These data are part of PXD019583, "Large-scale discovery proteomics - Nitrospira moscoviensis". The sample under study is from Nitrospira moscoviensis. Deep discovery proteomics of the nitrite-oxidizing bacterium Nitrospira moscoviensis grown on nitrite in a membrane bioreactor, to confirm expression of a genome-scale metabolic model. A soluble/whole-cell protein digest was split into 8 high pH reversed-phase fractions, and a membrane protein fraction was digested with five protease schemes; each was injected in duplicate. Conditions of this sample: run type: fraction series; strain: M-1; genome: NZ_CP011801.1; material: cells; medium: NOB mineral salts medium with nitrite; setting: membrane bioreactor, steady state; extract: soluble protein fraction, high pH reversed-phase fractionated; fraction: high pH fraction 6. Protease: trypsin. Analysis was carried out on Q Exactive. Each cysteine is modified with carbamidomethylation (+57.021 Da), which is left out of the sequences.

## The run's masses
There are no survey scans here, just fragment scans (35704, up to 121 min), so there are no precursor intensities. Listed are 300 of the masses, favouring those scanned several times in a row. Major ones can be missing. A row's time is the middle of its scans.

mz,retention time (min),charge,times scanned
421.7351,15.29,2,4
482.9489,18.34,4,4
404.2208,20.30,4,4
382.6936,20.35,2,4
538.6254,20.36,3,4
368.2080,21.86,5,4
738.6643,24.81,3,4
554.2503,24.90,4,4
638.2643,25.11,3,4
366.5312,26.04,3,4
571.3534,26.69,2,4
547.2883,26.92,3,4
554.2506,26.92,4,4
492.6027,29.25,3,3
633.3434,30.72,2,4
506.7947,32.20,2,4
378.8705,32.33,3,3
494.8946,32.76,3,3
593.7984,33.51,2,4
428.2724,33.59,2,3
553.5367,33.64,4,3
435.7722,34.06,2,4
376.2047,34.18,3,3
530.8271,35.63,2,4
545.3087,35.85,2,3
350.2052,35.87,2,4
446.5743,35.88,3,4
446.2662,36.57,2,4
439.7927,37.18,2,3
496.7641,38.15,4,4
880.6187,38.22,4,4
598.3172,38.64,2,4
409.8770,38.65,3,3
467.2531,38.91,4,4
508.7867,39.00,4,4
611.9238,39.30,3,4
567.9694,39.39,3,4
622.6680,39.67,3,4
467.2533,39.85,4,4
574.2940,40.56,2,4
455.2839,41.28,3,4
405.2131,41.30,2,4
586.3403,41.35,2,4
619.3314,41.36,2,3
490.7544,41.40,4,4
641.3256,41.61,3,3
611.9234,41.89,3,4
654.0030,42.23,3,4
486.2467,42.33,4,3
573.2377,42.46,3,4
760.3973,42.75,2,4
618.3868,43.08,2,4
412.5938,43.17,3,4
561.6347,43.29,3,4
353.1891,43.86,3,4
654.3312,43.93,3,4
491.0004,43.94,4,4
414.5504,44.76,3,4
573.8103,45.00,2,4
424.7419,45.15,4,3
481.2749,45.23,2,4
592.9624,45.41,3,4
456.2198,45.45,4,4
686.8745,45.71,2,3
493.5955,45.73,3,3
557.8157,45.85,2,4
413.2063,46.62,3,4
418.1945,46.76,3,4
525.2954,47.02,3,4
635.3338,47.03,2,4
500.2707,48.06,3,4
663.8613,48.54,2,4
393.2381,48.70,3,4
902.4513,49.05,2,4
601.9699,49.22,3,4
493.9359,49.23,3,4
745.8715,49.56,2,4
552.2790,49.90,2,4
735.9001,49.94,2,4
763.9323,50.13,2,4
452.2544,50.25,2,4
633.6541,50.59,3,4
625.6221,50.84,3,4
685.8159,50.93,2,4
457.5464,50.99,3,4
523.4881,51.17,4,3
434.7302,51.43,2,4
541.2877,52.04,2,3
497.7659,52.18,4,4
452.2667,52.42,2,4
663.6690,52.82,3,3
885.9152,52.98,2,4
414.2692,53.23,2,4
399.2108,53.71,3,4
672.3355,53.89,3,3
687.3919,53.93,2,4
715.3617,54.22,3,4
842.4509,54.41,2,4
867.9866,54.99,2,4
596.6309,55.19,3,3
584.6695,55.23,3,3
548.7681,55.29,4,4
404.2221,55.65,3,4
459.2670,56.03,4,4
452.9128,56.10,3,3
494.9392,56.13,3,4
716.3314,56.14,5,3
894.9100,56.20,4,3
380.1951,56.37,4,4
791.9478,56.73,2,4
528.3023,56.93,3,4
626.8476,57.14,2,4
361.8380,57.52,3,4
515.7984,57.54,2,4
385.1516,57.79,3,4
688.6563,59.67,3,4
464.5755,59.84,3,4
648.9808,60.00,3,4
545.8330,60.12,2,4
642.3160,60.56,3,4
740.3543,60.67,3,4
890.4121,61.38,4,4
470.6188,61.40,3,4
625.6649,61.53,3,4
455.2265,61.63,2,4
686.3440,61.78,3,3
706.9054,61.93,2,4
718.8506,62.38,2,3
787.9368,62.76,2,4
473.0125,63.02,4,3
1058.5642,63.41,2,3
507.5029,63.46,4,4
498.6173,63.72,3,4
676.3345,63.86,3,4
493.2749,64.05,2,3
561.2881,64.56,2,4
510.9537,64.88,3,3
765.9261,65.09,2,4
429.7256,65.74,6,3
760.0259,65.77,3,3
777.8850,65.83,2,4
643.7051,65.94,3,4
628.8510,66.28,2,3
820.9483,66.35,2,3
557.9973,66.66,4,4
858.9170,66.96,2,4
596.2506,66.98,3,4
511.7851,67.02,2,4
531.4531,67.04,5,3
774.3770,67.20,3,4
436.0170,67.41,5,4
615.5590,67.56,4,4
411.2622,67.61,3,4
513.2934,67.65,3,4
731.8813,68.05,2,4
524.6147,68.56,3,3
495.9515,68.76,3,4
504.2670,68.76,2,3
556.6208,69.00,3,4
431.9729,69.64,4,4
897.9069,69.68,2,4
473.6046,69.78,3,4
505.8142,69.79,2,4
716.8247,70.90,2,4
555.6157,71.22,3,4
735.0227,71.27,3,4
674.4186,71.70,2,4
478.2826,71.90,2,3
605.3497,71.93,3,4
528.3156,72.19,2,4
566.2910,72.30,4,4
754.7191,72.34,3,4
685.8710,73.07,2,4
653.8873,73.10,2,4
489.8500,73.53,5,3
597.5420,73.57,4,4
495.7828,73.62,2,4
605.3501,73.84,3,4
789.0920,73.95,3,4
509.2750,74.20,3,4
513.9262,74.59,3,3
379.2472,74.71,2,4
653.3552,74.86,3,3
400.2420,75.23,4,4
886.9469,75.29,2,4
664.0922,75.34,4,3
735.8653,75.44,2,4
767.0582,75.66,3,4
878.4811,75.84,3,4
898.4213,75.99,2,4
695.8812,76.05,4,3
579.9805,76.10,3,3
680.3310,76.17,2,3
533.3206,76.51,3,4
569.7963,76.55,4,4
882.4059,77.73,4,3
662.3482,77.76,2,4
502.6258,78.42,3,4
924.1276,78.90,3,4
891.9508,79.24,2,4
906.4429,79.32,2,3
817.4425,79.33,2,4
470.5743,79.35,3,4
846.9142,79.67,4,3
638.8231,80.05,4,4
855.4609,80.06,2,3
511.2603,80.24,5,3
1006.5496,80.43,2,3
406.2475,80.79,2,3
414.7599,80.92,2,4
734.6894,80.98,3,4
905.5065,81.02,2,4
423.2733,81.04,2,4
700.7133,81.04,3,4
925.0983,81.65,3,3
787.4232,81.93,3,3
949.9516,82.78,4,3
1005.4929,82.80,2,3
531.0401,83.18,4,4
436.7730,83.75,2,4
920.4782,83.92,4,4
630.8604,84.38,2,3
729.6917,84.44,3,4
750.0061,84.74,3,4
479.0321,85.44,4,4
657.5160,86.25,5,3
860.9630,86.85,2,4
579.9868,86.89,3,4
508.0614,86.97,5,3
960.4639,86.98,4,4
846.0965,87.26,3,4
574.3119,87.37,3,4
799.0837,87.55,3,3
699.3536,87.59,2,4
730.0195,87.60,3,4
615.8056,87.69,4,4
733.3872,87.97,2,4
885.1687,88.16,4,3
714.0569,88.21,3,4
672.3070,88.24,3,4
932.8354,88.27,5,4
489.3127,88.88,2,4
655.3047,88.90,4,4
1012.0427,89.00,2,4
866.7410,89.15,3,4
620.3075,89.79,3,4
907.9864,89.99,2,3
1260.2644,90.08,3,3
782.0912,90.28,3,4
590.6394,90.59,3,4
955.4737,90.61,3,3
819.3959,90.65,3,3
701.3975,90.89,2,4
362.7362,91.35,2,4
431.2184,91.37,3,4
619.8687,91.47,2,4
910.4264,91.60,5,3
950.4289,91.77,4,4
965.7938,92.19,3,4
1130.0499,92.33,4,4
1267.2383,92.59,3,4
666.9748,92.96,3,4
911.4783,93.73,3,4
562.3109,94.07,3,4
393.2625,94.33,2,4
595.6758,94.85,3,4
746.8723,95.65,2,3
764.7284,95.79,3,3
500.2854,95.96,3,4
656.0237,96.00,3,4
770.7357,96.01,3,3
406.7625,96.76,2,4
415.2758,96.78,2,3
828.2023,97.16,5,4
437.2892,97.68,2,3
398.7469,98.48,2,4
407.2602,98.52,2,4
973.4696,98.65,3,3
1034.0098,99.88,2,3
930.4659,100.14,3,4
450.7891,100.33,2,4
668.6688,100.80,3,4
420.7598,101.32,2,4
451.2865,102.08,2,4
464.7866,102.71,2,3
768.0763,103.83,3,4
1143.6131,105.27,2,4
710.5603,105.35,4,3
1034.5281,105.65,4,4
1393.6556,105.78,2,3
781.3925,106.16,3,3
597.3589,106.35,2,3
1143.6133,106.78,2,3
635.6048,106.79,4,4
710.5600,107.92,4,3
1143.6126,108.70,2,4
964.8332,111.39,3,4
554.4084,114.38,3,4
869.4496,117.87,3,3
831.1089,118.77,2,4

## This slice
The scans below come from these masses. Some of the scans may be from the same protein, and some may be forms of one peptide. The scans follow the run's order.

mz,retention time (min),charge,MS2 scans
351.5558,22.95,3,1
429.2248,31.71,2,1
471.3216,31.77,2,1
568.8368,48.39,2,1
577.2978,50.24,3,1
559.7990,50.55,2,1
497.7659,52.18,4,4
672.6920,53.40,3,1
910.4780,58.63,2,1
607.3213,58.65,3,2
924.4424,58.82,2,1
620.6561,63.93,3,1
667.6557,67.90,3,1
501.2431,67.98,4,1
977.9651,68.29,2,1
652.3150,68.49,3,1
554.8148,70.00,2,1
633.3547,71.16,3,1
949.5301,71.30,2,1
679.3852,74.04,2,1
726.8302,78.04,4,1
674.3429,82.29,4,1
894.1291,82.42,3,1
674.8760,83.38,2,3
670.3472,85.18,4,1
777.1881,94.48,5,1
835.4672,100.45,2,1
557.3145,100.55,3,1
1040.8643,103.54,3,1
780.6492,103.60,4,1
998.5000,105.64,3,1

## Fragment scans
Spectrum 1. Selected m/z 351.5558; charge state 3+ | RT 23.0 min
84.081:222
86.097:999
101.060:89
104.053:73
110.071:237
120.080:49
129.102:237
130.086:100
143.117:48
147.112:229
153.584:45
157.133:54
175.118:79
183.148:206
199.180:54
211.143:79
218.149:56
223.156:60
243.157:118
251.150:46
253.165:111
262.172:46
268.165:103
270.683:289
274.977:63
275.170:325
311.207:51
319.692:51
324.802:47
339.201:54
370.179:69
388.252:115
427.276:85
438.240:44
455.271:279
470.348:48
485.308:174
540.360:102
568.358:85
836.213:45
What each peak is: 147.112 y1; 218.149 y2; 275.170 y3; 388.252 y4; 485.308 y5; 243.157 y5^2; 455.271 b4; 568.358 b5; 129.102 y1-18; 130.086 y1-17; 253.165 b2-17; 438.240 b4-17; 427.276 a4; 540.360 a5; 183.148 LP-28 internal; 211.143 LP internal; 268.165 GLP internal; 339.201 PIGA internal; 84.081 imm(K-17); 86.097 imm(L/I)
Peptide call: LRQGLPIGAK
Certainty: 99%
Source protein: Large ribosomal subunit protein uL5 (rplE, A0A0K2G9J7)

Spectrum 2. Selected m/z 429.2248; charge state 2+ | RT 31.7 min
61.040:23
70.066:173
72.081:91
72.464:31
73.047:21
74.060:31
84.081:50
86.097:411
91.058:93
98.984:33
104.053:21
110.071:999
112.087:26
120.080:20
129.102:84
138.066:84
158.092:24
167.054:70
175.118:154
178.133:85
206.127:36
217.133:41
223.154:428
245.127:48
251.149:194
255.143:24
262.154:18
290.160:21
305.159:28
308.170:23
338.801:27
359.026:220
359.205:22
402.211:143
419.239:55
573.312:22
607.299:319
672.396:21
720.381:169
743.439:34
What each peak is: 175.118 y1; 419.239 y3; 607.299 y5; 720.381 y6; 251.149 b2; 308.170 b3; 158.092 y1-17; 305.159 y2-17; 402.211 y3-17; 290.160 b3-18; 223.154 a2; 217.133 PF-28 internal; 245.127 PF internal; 70.066 imm(P); 86.097 imm(L/I); 104.053 imm(M); 110.071 imm(H); 112.087 imm(R-17); 120.080 imm(F)
Peptide call: HLGMPFR
Certainty: 99%
Source protein: Large ribosomal subunit protein uL5 (rplE, A0A0K2G9J7)

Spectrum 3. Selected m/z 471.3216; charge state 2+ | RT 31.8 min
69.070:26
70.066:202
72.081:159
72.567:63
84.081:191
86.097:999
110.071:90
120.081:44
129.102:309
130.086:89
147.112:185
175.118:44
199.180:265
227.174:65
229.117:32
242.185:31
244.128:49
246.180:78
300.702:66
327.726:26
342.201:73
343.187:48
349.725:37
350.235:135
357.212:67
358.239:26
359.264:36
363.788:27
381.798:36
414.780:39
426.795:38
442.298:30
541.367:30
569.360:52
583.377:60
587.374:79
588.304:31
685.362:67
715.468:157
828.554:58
What each peak is: 147.112 y1; 246.180 y2; 359.264 y3; 587.374 y5; 715.468 y6; 358.239 y6^2; 828.554 y7; 414.780 y7^2; 227.174 b2; 583.377 b5; 129.102 y1-18; 130.086 y1-17; 569.360 y5-18; 349.725 y6-17^2; 199.180 a2; 229.117 DI internal; 242.185 LK internal; 244.128 KD internal; 342.201 DII internal; 357.212 LKD internal; 72.081 imm(V); 84.081 imm(K-17); 86.097 imm(L/I)
Peptide call: ILKDIIVK
Certainty: 99%
Source protein: Isoleucine--tRNA ligase (ileS, A0A0K2G8W7)

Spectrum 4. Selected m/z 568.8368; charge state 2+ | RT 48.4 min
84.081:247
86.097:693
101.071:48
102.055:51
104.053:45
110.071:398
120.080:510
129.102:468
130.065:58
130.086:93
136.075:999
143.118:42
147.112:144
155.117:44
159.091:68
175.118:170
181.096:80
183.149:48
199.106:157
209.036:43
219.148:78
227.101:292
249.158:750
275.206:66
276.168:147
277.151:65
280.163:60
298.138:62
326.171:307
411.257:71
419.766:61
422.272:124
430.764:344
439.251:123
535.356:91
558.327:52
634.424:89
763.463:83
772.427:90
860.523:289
What each peak is: 147.112 y1; 275.206 y2; 422.272 y3; 535.356 y4; 634.424 y5; 763.463 y6; 860.523 y7; 430.764 y7^2; 277.151 b2; 129.102 y1-18; 130.086 y1-17; 249.158 a2; 199.106 PE-28 internal; 227.101 PE internal; 276.168 FK internal; 326.171 PEV internal; 439.251 LPEV internal; 84.081 imm(K-17); 86.097 imm(L/I); 102.055 imm(E); 120.080 imm(F); 136.075 imm(Y)
Peptide call: YLPEVIFKK
Certainty: 99%
Source protein: Ribosome-binding factor A (rbfA, A0A0K2GIT8)

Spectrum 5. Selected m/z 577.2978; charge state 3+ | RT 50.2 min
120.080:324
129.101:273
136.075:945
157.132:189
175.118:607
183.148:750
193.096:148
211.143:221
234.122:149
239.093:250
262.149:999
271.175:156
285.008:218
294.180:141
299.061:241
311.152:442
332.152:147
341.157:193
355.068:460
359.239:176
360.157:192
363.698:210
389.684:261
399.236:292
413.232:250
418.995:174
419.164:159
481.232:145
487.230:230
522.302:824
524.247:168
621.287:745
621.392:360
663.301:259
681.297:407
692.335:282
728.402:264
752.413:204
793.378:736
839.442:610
What each peak is: 175.118 y1; 359.239 y3; 522.302 y4; 752.413 y6; 839.442 y7; 341.157 b6^2; 389.684 b7^2; 271.175 y2-17; 663.301 b6-18; 332.152 b6-18^2; 136.075 imm(Y)
Peptide call: AYHHTAPISMVYALR
Certainty: 99%
Source protein: Purine catabolism protein PucG (pucG, A0A0K2G960)
Likely also present: KIHSYVPITAPFDSR (3+), giving 262.149 y2; 524.247 y4; 692.335 y6; 728.402 b6; 793.378 y7

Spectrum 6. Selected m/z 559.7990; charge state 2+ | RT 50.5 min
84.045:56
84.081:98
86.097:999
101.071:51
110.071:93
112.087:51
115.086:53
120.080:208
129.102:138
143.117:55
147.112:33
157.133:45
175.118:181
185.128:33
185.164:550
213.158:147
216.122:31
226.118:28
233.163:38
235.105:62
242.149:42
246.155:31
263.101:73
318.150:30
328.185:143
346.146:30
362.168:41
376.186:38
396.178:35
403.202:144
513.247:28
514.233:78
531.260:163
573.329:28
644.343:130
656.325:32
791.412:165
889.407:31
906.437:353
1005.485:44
What each peak is: 175.118 y1; 403.202 y4; 531.260 y5; 644.343 y6; 791.412 y7; 906.437 y8; 213.158 b2; 328.185 b3; 514.233 y5-17; 889.407 y8-17; 185.164 a2; 235.105 DF-28 internal; 242.149 LQ internal; 263.101 DF internal; 362.168 VDF internal; 376.186 DFL internal; 84.045 imm(Q-17); 86.097 imm(L/I); 101.071 imm(Q); 112.087 imm(R-17); 120.080 imm(F)
Peptide call: IVDFLQGNGR
Certainty: 99%
Source protein: Isoleucine--tRNA ligase (ileS, A0A0K2G8W7)

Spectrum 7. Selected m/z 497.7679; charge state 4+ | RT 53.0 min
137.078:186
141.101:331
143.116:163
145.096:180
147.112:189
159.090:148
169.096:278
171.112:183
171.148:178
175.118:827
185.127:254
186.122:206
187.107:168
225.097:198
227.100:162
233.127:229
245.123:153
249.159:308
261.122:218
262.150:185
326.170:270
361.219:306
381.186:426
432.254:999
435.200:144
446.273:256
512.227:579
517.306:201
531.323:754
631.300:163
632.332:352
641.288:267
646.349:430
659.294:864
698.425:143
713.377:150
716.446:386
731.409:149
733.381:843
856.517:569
What each peak is: 147.112 y1; 517.306 y5; 632.332 y6; 169.096 b2; 141.101 a2
Peptide call: APYTAVLTHGFVVDGQGKK
Certainty: 90%
Source protein: Isoleucine--tRNA ligase (ileS, A0A0K2G8W7)

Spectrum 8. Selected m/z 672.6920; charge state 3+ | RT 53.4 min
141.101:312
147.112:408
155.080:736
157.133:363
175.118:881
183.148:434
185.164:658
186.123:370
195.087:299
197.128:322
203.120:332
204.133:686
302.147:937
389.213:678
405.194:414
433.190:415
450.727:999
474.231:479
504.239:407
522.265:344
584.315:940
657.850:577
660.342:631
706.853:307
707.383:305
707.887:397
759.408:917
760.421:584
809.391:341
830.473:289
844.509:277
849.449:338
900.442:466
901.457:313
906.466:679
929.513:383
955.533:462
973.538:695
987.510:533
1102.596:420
What each peak is: 147.112 y1; 204.133 y2; 389.213 y4; 504.239 y5; 849.449 y8; 906.466 y9; 522.265 y10^2; 660.342 b6; 759.408 b7; 973.538 b9; 584.315 b11^2; 657.850 b12^2; 707.383 b13^2; 186.123 y2-18; 955.533 b9-18; 707.887 b13^2+i
Peptide call: RAPYTAVLTHGFVVDGQGK
Certainty: 99%
Source protein: Isoleucine--tRNA ligase (ileS, A0A0K2G8W7)

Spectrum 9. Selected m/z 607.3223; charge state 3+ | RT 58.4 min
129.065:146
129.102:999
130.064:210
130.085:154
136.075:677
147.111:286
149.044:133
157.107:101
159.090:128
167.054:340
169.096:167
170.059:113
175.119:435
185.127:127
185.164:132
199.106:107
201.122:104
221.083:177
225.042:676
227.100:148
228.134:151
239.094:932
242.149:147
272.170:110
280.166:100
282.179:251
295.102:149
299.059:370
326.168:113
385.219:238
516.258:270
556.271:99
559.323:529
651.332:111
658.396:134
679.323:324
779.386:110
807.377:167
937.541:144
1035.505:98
What each peak is: 147.111 y1; 559.323 y5; 280.166 y5^2; 658.396 y6; 385.219 b3; 516.258 b4; 679.323 b5; 807.377 b6; 129.102 y1-18; 130.085 y1-17; 779.386 a6; 282.179 PAL internal; 136.075 imm(Y)
Peptide call: LRDMYQQQVVPALMK
Certainty: 99%
Source protein: Large ribosomal subunit protein uL5 (rplE, A0A0K2G9J7)

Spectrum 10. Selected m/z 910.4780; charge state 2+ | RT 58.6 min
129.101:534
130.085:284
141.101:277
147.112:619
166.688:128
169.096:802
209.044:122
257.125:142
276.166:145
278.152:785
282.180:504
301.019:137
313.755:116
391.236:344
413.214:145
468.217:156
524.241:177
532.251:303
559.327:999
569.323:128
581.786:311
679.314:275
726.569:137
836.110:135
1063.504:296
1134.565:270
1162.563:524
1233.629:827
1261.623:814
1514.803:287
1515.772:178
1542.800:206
Same neutral mass as scan 9, in a different charge state and at about the same time. Shared peaks include that scan's b5, y1 and y5.
What each peak is: 147.112 y1; 278.152 y2; 391.236 y3; 559.327 y5; 679.314 b5; 468.217 b7^2; 1063.504 b8; 532.251 b8^2; 1162.563 b9; 581.786 b9^2; 1261.623 b10; 1542.800 b13; 129.101 y1-18; 130.085 y1-17; 1134.565 a9; 1233.629 a10; 1514.803 a13; 141.101 PA-28 internal; 169.096 PA internal; 257.125 QQ internal; 282.180 PAL internal
Peptide call: LRDMYQQQVVPALMK
Certainty: 99%
Source protein: Large ribosomal subunit protein uL5 (rplE, A0A0K2G9J7)

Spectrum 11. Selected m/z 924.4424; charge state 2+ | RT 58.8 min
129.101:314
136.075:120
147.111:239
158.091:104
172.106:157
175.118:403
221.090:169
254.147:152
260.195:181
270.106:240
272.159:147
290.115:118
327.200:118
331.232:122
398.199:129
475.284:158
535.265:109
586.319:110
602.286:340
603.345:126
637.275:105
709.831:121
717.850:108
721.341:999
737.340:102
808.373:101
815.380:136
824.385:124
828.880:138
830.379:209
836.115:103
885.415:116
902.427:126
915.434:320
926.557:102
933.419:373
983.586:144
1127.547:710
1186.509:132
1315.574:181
What each peak is: 175.118 y1; 535.265 y4; 721.341 y5; 933.419 y7; 602.286 y9^2; 272.159 b3; 1127.547 b10; 158.091 y1-17; 1315.574 y10-17; 808.373 y13-18^2; 254.147 b3-18; 828.880 b14-17^2; 915.434 precursor-18^2; 290.115 TGM internal
Peptide call: ITGMIENRPDWCLSR
Certainty: 99%
Source protein: Isoleucine--tRNA ligase (ileS, A0A0K2G8W7)

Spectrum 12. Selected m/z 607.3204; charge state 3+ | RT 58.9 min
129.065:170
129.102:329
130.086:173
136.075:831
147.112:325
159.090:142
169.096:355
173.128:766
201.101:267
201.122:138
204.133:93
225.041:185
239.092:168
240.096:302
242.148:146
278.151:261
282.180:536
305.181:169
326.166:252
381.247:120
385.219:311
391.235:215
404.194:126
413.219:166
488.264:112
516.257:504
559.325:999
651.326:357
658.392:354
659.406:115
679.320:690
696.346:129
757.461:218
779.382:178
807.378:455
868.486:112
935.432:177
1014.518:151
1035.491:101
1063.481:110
The same neutral mass as scan 10, in a different charge state and at about the same time. The peaks in common include scan 10's b5, y1, y2, y3 and y5.
What each peak is: 147.112 y1; 278.151 y2; 391.235 y3; 559.325 y5; 658.392 y6; 757.461 y7; 385.219 b3; 516.257 b4; 679.320 b5; 807.378 b6; 404.194 b6^2; 935.432 b7; 129.102 y1-18; 130.086 y1-17; 868.486 y8-17; 488.264 a4; 651.326 a5; 779.382 a6; 169.096 PA internal; 282.180 PAL internal; 381.247 VPAL internal; 413.219 PALM internal; 136.075 imm(Y)
Peptide call: LRDMYQQQVVPALMK
Certainty: 99%
Source protein: Large ribosomal subunit protein uL5 (rplE, A0A0K2G9J7)

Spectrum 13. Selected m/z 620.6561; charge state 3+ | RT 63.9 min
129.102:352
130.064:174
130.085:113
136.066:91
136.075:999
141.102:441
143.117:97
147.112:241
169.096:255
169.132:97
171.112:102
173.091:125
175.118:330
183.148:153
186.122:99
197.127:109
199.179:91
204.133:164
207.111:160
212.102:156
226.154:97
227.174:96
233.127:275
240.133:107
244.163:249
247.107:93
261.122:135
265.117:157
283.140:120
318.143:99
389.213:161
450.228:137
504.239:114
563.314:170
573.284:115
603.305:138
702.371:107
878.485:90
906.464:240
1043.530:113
Relative to scan 7, this peptide measures about 128.10 Da lighter. Recurring here: scan 7's b2 and y1. Moved by the same mass: that scan's y5 to 389.213 (y4 here).
What each peak is: 147.112 y1; 204.133 y2; 389.213 y4; 702.371 y7; 906.464 y9; 1043.530 y10; 169.096 b2; 504.239 b5; 603.305 b6; 129.102 y1-18; 130.085 y1-17; 186.122 y2-18; 141.102 a2; 143.117 AV-28 internal; 171.112 AV internal; 173.091 TA internal; 233.127 PY-28 internal; 247.107 YT-18 internal; 261.122 PY internal; 265.117 YT internal; 136.075 imm(Y)
Peptide call: APYTAVLTHGFVVDGQGK
Certainty: 99%
Source protein: Isoleucine--tRNA ligase (ileS, A0A0K2G8W7)

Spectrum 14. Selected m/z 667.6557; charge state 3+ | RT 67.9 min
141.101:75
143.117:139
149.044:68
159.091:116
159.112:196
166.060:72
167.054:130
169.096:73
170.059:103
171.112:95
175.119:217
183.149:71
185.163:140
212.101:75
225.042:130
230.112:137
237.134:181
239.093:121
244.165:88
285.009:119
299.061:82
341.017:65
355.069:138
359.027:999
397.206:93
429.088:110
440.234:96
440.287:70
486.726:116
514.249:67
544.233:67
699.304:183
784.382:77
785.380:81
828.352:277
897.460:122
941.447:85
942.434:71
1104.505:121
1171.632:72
What each peak is: 175.119 y1; 440.234 y3; 699.304 y6; 828.352 y7; 941.447 y8; 1104.505 y9; 784.382 b6; 897.460 b7; 544.233 y9-17^2; 397.206 PADL internal; 159.091 imm(W)
Peptide call: KWWPADLYLEGSDQHR
Certainty: 90%
Source protein: Isoleucine--tRNA ligase (ileS, A0A0K2G8W7)

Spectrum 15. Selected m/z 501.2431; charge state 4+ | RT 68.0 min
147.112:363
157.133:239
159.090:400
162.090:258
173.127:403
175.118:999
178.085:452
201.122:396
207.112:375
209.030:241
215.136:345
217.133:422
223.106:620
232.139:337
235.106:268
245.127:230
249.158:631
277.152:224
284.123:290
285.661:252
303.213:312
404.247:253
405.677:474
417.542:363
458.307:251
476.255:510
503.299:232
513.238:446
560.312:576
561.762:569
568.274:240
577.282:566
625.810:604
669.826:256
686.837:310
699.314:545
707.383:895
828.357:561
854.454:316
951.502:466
What each peak is: 175.118 y1; 699.314 y6; 828.357 y7; 405.677 y7-18^2; 159.090 imm(W)
Peptide call: KWWPADLYLEGSDQHR with an M+1 precursor
Certainty: 35%
Source protein: Isoleucine--tRNA ligase (ileS, A0A0K2G8W7), if the peptide is right

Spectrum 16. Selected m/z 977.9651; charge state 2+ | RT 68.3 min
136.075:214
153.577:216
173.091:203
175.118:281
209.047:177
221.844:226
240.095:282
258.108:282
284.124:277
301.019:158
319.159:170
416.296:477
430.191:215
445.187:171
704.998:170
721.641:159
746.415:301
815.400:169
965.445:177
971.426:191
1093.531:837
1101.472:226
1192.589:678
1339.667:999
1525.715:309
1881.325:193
What each peak is: 416.296 y3; 746.415 y6; 1093.531 y9; 1192.589 y10; 1339.667 y11; 173.091 b2; 430.191 b4; 284.124 b3-18; 240.095 EQ-18 internal; 258.108 EQ internal
Peptide call: ATEQWFVSMETNDLRK
Certainty: 90%
Source protein: Isoleucine--tRNA ligase (ileS, A0A0K2G8W7)

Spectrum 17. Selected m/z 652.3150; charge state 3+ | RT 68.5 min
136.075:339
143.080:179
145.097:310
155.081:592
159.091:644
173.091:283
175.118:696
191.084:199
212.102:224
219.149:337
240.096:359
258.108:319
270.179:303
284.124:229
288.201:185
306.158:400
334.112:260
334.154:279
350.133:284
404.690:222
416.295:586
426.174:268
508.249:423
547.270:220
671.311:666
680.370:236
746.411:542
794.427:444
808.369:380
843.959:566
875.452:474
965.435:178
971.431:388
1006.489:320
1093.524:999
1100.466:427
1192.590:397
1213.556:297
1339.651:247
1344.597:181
The same neutral mass as scan 16, at another charge and at about the same time. Recurring here: that scan's b2, y3, y6, y9, y10 and y11.
What each peak is: 416.295 y3; 746.411 y6; 875.452 y7; 1006.489 y8; 1093.524 y9; 547.270 y9^2; 1192.590 y10; 1339.651 y11; 173.091 b2; 155.081 b2-18; 284.124 b3-18; 145.097 a2; 159.091 imm(W)
Peptide call: ATEQWFVSMETNDLRK
Certainty: 99%
Source protein: Isoleucine--tRNA ligase (ileS, A0A0K2G8W7)
Likely also present: KFSDMMIEYHYGFER (3+), giving 175.118 y1; 508.249 y4; 671.311 y5; 808.369 y6; 971.431 y7; 1100.466 y8; 1213.556 y9; 1344.597 y10

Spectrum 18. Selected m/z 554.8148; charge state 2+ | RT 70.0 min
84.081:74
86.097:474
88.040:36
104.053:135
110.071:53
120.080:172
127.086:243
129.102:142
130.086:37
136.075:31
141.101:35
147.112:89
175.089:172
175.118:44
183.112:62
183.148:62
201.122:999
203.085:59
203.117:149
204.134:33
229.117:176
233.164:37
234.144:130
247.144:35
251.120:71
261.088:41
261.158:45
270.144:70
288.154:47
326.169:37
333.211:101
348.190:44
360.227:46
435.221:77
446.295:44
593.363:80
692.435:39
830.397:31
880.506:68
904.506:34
What each peak is: 147.112 y1; 234.144 y2; 333.211 y3; 446.295 y4; 593.363 y5; 692.435 y6; 880.506 y8; 229.117 b2; 129.102 y1-18; 130.086 y1-17; 88.040 a1; 201.122 a2; 288.154 a3; 233.164 FI-28 internal; 247.144 VF internal; 261.158 FI internal; 348.190 TVF internal; 360.227 VFI internal; 435.221 STVF internal; 84.081 imm(K-17); 86.097 imm(L/I); 120.080 imm(F)
Peptide call: DLSTVFIVSK
Certainty: 99%
Source protein: Isoleucine--tRNA ligase (ileS, A0A0K2G8W7)

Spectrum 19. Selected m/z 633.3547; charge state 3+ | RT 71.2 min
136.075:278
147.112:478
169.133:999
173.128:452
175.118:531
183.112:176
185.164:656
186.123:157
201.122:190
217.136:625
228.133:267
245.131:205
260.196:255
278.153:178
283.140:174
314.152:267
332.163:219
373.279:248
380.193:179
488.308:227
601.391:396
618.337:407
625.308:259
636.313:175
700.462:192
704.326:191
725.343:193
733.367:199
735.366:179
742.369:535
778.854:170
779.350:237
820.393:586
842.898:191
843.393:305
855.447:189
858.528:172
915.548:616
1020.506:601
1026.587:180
What each peak is: 147.112 y1; 260.196 y2; 373.279 y3; 488.308 y4; 601.391 y5; 700.462 y6; 858.528 y8; 915.548 y9; 228.133 b2; 742.369 b7; 855.447 b8; 1026.587 y10-17; 725.343 b7-17
Peptide call: INGKAEEIQGGTVLDLLK
Certainty: 99%
Source protein: Putative Thiamine biosynthesis protein ThiS (NITMOv2_2396, A0A0K2GCX3)
Likely also present: LMSISDALMQR (2+), giving 175.118 y1; 245.131 b2; 332.163 b3; 618.337 y5; 733.367 y6; 820.393 y7; 1020.506 y9

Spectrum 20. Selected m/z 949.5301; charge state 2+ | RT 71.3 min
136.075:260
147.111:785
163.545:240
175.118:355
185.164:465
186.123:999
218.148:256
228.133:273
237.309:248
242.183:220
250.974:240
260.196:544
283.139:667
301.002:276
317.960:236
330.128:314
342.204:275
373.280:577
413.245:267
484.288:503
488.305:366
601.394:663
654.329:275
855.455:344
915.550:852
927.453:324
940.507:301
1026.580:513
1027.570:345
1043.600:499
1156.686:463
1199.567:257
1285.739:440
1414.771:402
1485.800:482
The same neutral mass as scan 19, in a different charge state and at about the same time. The peaks in common include that scan's b2, b8, y1, y2, y3, y4, y5 and y9.
What each peak is: 147.111 y1; 260.196 y2; 373.280 y3; 488.305 y4; 601.394 y5; 915.550 y9; 1043.600 y10; 1156.686 y11; 1285.739 y12; 1414.771 y13; 1485.800 y14; 228.133 b2; 413.245 b4; 484.288 b5; 855.455 b8; 242.183 y2-18; 1026.580 y10-17; 186.123 GK internal; 330.128 AEE internal; 342.204 LDL internal
Peptide call: INGKAEEIQGGTVLDLLK
Certainty: 99%
Source protein: Putative Thiamine biosynthesis protein ThiS (NITMOv2_2396, A0A0K2GCX3)

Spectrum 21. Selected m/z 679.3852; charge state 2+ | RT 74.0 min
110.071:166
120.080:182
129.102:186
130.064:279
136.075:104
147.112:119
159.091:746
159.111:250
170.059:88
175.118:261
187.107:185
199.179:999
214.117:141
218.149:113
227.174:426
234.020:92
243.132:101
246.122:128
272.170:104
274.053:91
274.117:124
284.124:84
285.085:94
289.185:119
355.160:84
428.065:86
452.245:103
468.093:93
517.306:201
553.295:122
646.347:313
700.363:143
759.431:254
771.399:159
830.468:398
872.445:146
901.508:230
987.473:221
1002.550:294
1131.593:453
What each peak is: 175.118 y1; 517.306 y5; 646.347 y6; 759.431 y7; 830.468 y8; 901.508 y9; 1002.550 y10; 1131.593 y11; 227.174 b2; 199.179 a2; 243.132 IE internal
Peptide call: IIETAAIEAALSR
Certainty: 99%
Source protein: Purine catabolism protein PucG (pucG, A0A0K2G960)
Likely also present: VSWDTAFTYAAK (2+), giving 147.112 y1; 187.107 b2; 218.149 y2; 289.185 y3; 452.245 y4; 553.295 y5; 700.363 y6; 771.399 y7; 872.445 y8; 987.473 y9

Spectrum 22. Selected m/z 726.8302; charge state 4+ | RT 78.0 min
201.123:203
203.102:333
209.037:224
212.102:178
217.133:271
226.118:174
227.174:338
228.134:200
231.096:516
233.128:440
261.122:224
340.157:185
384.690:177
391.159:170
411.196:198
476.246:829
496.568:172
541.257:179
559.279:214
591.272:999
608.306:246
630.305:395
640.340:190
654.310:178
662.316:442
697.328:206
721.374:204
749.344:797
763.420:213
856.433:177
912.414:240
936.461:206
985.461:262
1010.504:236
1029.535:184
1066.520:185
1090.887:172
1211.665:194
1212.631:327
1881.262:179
What each peak is: 476.246 y4; 591.272 y5; 662.316 y6; 749.344 y7; 985.461 b18^2; 384.690 b7-18^2; 217.133 a2
Peptide call: FPASVHFEGLMTHLADTDGESADATER
Certainty: 60%
Source protein: Alanine racemase (alr, A0A0K2GBC5), if the peptide is right

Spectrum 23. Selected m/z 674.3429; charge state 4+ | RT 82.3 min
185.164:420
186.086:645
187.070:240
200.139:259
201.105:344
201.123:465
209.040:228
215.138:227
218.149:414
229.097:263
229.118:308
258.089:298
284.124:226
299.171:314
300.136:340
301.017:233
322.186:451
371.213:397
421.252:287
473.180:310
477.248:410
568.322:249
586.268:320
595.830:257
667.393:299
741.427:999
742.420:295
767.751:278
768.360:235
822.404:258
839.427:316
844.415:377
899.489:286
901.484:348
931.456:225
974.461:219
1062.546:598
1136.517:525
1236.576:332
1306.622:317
What each peak is: 218.149 y2; 595.830 y11^2; 839.427 y15^2; 322.186 b3; 421.252 b4; 568.322 b5; 667.393 b6; 200.139 y2-18; 201.123 y2-17
Peptide call: IAHVFVTTM[+15.9949]ETQEAEREVFAGLAK with an M+1 precursor
Certainty: 90%
Source protein: Ribosome-binding factor A (rbfA, A0A0K2GIT8)

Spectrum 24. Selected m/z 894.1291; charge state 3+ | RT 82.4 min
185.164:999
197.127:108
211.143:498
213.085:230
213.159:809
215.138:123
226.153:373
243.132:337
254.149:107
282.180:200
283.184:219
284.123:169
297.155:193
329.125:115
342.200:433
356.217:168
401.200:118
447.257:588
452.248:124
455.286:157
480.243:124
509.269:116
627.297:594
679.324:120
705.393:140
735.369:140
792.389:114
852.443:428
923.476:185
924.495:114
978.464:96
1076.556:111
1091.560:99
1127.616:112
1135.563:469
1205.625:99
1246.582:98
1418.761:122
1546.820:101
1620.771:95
What each peak is: 401.200 y4; 627.297 y6; 852.443 y8; 923.476 y9; 1135.563 y11; 213.159 b2; 342.200 b3; 455.286 b4; 1246.582 y12-17; 185.164 a2; 197.127 PV internal; 213.085 PD internal; 215.138 LE-28 internal; 226.153 PK internal; 243.132 LE internal; 254.149 GPV internal; 284.123 PDA internal; 356.217 LEL internal; 452.248 PKPE internal; 480.243 PEGPV internal; 509.269 PDAPK internal
Peptide call: VLELLDQLHGGIEQPDAPKPEGPVE
Certainty: 90%
Source protein: Ribosome-binding factor A (rbfA, A0A0K2GIT8)

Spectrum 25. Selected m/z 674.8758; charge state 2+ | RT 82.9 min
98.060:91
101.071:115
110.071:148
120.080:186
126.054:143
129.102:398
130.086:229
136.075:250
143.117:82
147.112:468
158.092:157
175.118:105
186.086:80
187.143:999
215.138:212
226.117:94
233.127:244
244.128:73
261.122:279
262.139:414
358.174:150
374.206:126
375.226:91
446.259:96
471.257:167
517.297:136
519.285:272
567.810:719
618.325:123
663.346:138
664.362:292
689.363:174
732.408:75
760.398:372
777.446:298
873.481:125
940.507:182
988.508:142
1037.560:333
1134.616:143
What each peak is: 147.112 y1; 262.139 y2; 375.226 y3; 446.259 y4; 517.297 y5; 664.362 y6; 777.446 y7; 940.507 y8; 1037.560 y9; 519.285 y9^2; 1134.616 y10; 567.810 y10^2; 215.138 b2; 129.102 y1-18; 130.086 y1-17; 244.128 y2-18; 187.143 a2; 233.127 PY-28 internal; 261.122 PY internal; 358.174 PPY internal; 374.206 PYL internal; 471.257 LPPY internal; 618.325 PPYLF internal; 663.346 PYLFAA internal; 689.363 PPYLFA internal; 120.080 imm(F); 136.075 imm(Y)
Peptide call: TLPPYLFAAIDK
Certainty: 99%
Source protein: Aminotransferase (dapL, A0A0K2G7A0)

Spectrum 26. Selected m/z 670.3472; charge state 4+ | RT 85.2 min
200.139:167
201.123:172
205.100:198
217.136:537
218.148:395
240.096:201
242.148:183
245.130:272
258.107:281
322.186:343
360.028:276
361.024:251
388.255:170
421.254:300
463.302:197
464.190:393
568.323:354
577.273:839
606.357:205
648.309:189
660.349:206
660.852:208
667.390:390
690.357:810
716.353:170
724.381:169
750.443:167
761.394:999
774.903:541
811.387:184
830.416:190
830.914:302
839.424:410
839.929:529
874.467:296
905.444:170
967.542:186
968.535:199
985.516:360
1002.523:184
What each peak is: 218.148 y2; 388.255 y4; 606.357 y6; 660.349 y12^2; 724.381 y13^2; 774.903 y14^2; 839.424 y15^2; 322.186 b3; 421.254 b4; 568.323 b5; 667.390 b6; 200.139 y2-18; 201.123 y2-17; 830.416 y15-18^2; 830.914 y15-17^2; 242.148 AGL internal; 660.852 y12^2+i; 839.929 y15^2+i
Peptide call: IAHVFVTTMETQEAEREVFAGLAK with an M+1 precursor
Certainty: 90%
Source protein: Ribosome-binding factor A (rbfA, A0A0K2GIT8)

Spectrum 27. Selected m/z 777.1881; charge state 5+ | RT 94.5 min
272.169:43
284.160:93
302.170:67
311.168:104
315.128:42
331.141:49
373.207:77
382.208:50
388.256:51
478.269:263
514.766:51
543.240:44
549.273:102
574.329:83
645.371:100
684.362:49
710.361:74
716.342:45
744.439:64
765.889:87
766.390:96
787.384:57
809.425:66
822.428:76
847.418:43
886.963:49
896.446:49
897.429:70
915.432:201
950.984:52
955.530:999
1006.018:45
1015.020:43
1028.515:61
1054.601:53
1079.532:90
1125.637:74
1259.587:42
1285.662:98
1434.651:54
What each peak is: 272.169 y2; 684.362 y12^2; 765.889 y13^2; 822.428 y14^2; 886.963 y15^2; 950.984 y16^2; 1015.020 y17^2; 1079.532 y18^2; 809.425 b7; 1006.018 y17-18^2; 766.390 y13^2+i
Peptide call: ANLPQREPEMLAWWEQQQ[+0.9840]LYEQIQQAGQGRPR with an M+2 precursor
Certainty: 50%
Competing matches: ANLPQREPEMLAWWEQQ[+0.9840]QLYEQIQQAGQGRPR with an M+2 precursor, probability 20%; ANLPQREPEMLAWWEQQQLYEQIQQAGQGRPR with an M+3 precursor, probability 15%
Source protein: Isoleucine--tRNA ligase (ileS, A0A0K2G8W7)

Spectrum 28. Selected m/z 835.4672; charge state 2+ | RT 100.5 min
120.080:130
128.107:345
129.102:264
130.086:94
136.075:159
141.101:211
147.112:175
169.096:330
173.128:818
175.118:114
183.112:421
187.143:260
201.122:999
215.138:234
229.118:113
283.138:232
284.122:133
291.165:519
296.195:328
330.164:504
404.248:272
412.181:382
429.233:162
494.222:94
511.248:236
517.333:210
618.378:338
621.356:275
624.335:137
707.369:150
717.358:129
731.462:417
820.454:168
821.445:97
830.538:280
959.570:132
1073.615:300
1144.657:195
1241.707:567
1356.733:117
What each peak is: 147.112 y1; 291.165 y3; 404.248 y4; 517.333 y5; 618.378 y6; 731.462 y7; 830.538 y8; 959.570 y9; 1073.615 y10; 1144.657 y11; 1241.707 y12; 621.356 y12^2; 1356.733 y13; 201.122 b2; 429.233 b4; 129.102 y1-18; 130.086 y1-17; 183.112 b2-18; 296.195 b3-18; 173.128 a2; 141.101 PA-28 internal; 169.096 PA internal; 187.143 TL-28 internal; 215.138 TL internal; 229.118 LD internal; 283.138 PAN internal; 284.122 DPA internal; 330.164 TLD internal; 412.181 PANE internal; 511.248 PANEV internal; 624.335 PANEVL internal
Peptide call: VTLDPANEVLTLIGSK
Certainty: 99%
Source protein: Aminotransferase (dapL, A0A0K2G7A0)

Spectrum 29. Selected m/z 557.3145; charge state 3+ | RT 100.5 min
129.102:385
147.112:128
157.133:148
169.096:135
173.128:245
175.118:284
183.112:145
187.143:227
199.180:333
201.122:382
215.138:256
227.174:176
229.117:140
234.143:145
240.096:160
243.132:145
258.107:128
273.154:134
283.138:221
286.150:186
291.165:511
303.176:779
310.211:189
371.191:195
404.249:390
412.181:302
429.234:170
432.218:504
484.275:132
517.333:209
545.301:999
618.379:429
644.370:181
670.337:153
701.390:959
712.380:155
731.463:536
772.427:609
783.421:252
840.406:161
Same neutral mass as scan 28, at another charge and at about the same time. Recurring here: that scan's b2, b4, y1, y3, y4, y5, y6 and y7.
What each peak is: 147.112 y1; 234.143 y2; 291.165 y3; 404.249 y4; 517.333 y5; 618.379 y6; 731.463 y7; 201.122 b2; 429.234 b4; 840.406 b8; 129.102 y1-18; 273.154 y3-18; 183.112 b2-18; 173.128 a2; 283.138 PAN internal; 412.181 PANE internal
Peptide call: VTLDPANEVLTLIGSK
Certainty: 99%
Source protein: Aminotransferase (dapL, A0A0K2G7A0)

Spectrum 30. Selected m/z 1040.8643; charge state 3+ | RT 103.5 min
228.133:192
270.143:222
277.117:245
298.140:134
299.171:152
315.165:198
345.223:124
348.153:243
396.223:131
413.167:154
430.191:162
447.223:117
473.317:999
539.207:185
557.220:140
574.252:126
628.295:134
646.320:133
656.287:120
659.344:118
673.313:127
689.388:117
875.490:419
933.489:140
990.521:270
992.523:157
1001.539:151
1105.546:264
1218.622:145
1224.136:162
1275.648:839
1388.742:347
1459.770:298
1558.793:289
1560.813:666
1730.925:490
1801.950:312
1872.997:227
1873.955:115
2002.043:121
What each peak is: 473.317 y4; 689.388 y6; 875.490 y8; 990.521 y9; 1105.546 y10; 1218.622 y11; 1275.648 y12; 1388.742 y13; 1459.770 y14; 1560.813 y15; 1730.925 y17; 1801.950 y18; 1872.997 y19; 1224.136 y24^2; 315.165 b3; 430.191 b4; 673.313 b7; 992.523 y20-17^2; 298.140 b3-17; 413.167 b4-17; 557.220 b6-17; 656.287 b7-17; 228.133 NL internal; 277.117 FE internal; 299.171 AVQ internal; 348.153 FEA internal; 447.223 VFEA internal
Peptide call: SNLDSGVFEAVQAAGITALGLDDSVTDGIRK with an M+1 precursor
Certainty: 99%
Source protein: Aminotransferase (dapL, A0A0K2G7A0)

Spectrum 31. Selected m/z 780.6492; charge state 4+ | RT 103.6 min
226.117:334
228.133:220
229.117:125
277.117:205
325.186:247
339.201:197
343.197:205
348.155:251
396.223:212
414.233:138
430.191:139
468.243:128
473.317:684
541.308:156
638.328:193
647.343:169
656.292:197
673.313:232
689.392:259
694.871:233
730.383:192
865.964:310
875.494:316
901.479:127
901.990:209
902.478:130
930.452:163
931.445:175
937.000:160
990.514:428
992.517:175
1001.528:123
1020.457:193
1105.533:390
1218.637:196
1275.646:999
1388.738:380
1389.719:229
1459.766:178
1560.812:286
What each peak is: 473.317 y4; 689.392 y6; 875.494 y8; 990.514 y9; 1105.533 y10; 1218.637 y11; 1275.646 y12; 638.328 y12^2; 1388.738 y13; 694.871 y13^2; 1459.766 y14; 730.383 y14^2; 1560.812 y15; 865.964 y17^2; 901.479 y18^2; 937.000 y19^2; 430.191 b4; 673.313 b7; 1020.457 b10; 992.517 y20-17^2; 656.292 b7-17; 228.133 NL internal; 229.117 LD internal; 277.117 FE internal; 343.197 AGIT internal; 348.155 FEA internal
Peptide call: SNLDSGVFEAVQAAGITALGLDDSVTDGIRK
Certainty: 99%
Source protein: Aminotransferase (dapL, A0A0K2G7A0)

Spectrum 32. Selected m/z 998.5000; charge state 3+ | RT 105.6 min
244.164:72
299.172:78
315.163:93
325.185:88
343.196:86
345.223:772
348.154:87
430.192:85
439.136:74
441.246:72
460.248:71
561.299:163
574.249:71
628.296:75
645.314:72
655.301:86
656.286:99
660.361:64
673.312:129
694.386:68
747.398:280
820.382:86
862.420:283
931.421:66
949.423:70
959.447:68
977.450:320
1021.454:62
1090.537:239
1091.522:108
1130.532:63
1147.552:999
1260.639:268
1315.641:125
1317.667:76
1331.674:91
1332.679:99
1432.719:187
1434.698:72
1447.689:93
What each peak is: 345.223 y3; 460.248 y4; 561.299 y5; 660.361 y6; 747.398 y7; 862.420 y8; 977.450 y9; 1090.537 y10; 1147.552 y11; 1260.639 y12; 1331.674 y13; 1432.719 y14; 315.163 b3; 430.192 b4; 574.249 b6; 673.312 b7; 820.382 b8; 949.423 b9; 959.447 y9-18; 1130.532 y11-17; 655.301 b7-18; 656.286 b7-17; 931.421 b9-18; 645.314 a7; 299.172 AVQ internal; 343.196 AGIT internal; 348.154 FEA internal; 1332.679 y13+i
Peptide call: SNLDSGVFEAVQAAGITALGLDDSVTDGIR with an M+2 precursor
Certainty: 98%
Source protein: Aminotransferase (dapL, A0A0K2G7A0)

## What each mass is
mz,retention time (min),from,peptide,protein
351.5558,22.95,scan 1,LRQGLPIGAK,rplE
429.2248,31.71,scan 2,HLGMPFR,rplE
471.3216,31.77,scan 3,ILKDIIVK,ileS
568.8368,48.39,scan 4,YLPEVIFKK,rbfA
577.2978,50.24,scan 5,AYHHTAPISMVYALR,pucG
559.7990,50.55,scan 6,IVDFLQGNGR,ileS
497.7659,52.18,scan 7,APYTAVLTHGFVVDGQGKK,ileS
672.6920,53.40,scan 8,RAPYTAVLTHGFVVDGQGK,ileS
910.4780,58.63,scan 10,LRDMYQQQVVPALMK,rplE
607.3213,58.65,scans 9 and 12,LRDMYQQQVVPALMK,rplE
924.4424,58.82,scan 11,ITGMIENRPDWCLSR,ileS
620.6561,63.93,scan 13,APYTAVLTHGFVVDGQGK,ileS
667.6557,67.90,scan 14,KWWPADLYLEGSDQHR,ileS
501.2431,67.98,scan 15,KWWPADLYLEGSDQHR with an M+1 precursor (only a guess),"ileS, if the peptide is right"
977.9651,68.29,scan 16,ATEQWFVSMETNDLRK,ileS
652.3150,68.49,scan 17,ATEQWFVSMETNDLRK,ileS
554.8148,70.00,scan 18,DLSTVFIVSK,ileS
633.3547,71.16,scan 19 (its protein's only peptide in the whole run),INGKAEEIQGGTVLDLLK,Putative Thiamine biosynthesis protein ThiS (A0A0K2GCX3) (rests on one peptide)
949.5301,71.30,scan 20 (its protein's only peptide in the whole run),INGKAEEIQGGTVLDLLK,Putative Thiamine biosynthesis protein ThiS (A0A0K2GCX3) (rests on one peptide)
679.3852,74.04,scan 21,IIETAAIEAALSR,pucG
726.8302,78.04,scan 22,FPASVHFEGLMTHLADTDGESADATER (uncertain),"alr, if the peptide is right"
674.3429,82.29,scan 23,IAHVFVTTM[+15.9949]ETQEAEREVFAGLAK with an M+1 precursor,rbfA
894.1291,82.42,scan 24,VLELLDQLHGGIEQPDAPKPEGPVE,rbfA
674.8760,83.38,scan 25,TLPPYLFAAIDK,dapL
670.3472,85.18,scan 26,IAHVFVTTMETQEAEREVFAGLAK with an M+1 precursor,rbfA
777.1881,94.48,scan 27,ANLPQREPEMLAWWEQQQ[+0.9840]LYEQIQQAGQGRPR with an M+2 precursor (uncertain),ileS
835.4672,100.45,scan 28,VTLDPANEVLTLIGSK,dapL
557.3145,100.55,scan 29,VTLDPANEVLTLIGSK,dapL
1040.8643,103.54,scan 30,SNLDSGVFEAVQAAGITALGLDDSVTDGIRK with an M+1 precursor,dapL
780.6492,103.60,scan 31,SNLDSGVFEAVQAAGITALGLDDSVTDGIRK,dapL
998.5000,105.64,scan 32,SNLDSGVFEAVQAAGITALGLDDSVTDGIR with an M+2 precursor,dapL

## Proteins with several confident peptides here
- Scans 1, 2, 9, 10 and 12: 3 peptides of Large ribosomal subunit protein uL5 (rplE, A0A0K2G9J7). These scans cover residues 40-54, 115-124 and 208-214 of its 215 residues.
- Scans 3, 6, 7, 8, 11, 13, 14, 16, 17, 18 and 27: 10 peptides of Isoleucine--tRNA ligase (ileS, A0A0K2G8W7). These scans cover residues 18-49, 72-79, 394-403, 428-443, 463-477, 566-581, 597-616 and 875-884 of its 937 residues. Scan 15 may belong here too.
- Scans 4, 23, 24 and 26: 3 peptides of Ribosome-binding factor A (rbfA, A0A0K2GIT8). These scans cover residues 63-86, 103-111 and 121-145 of its 145 residues.
- Scans 5 and 21: 2 peptides of Purine catabolism protein PucG (pucG, A0A0K2G960). These scans cover residues 119-131 and 244-258 of its 398 residues.
- Scans 25, 28, 29, 30, 31 and 32: 4 peptides of Aminotransferase (dapL, A0A0K2G7A0). These scans cover residues 14-25, 92-107 and 270-300 of its 391 residues.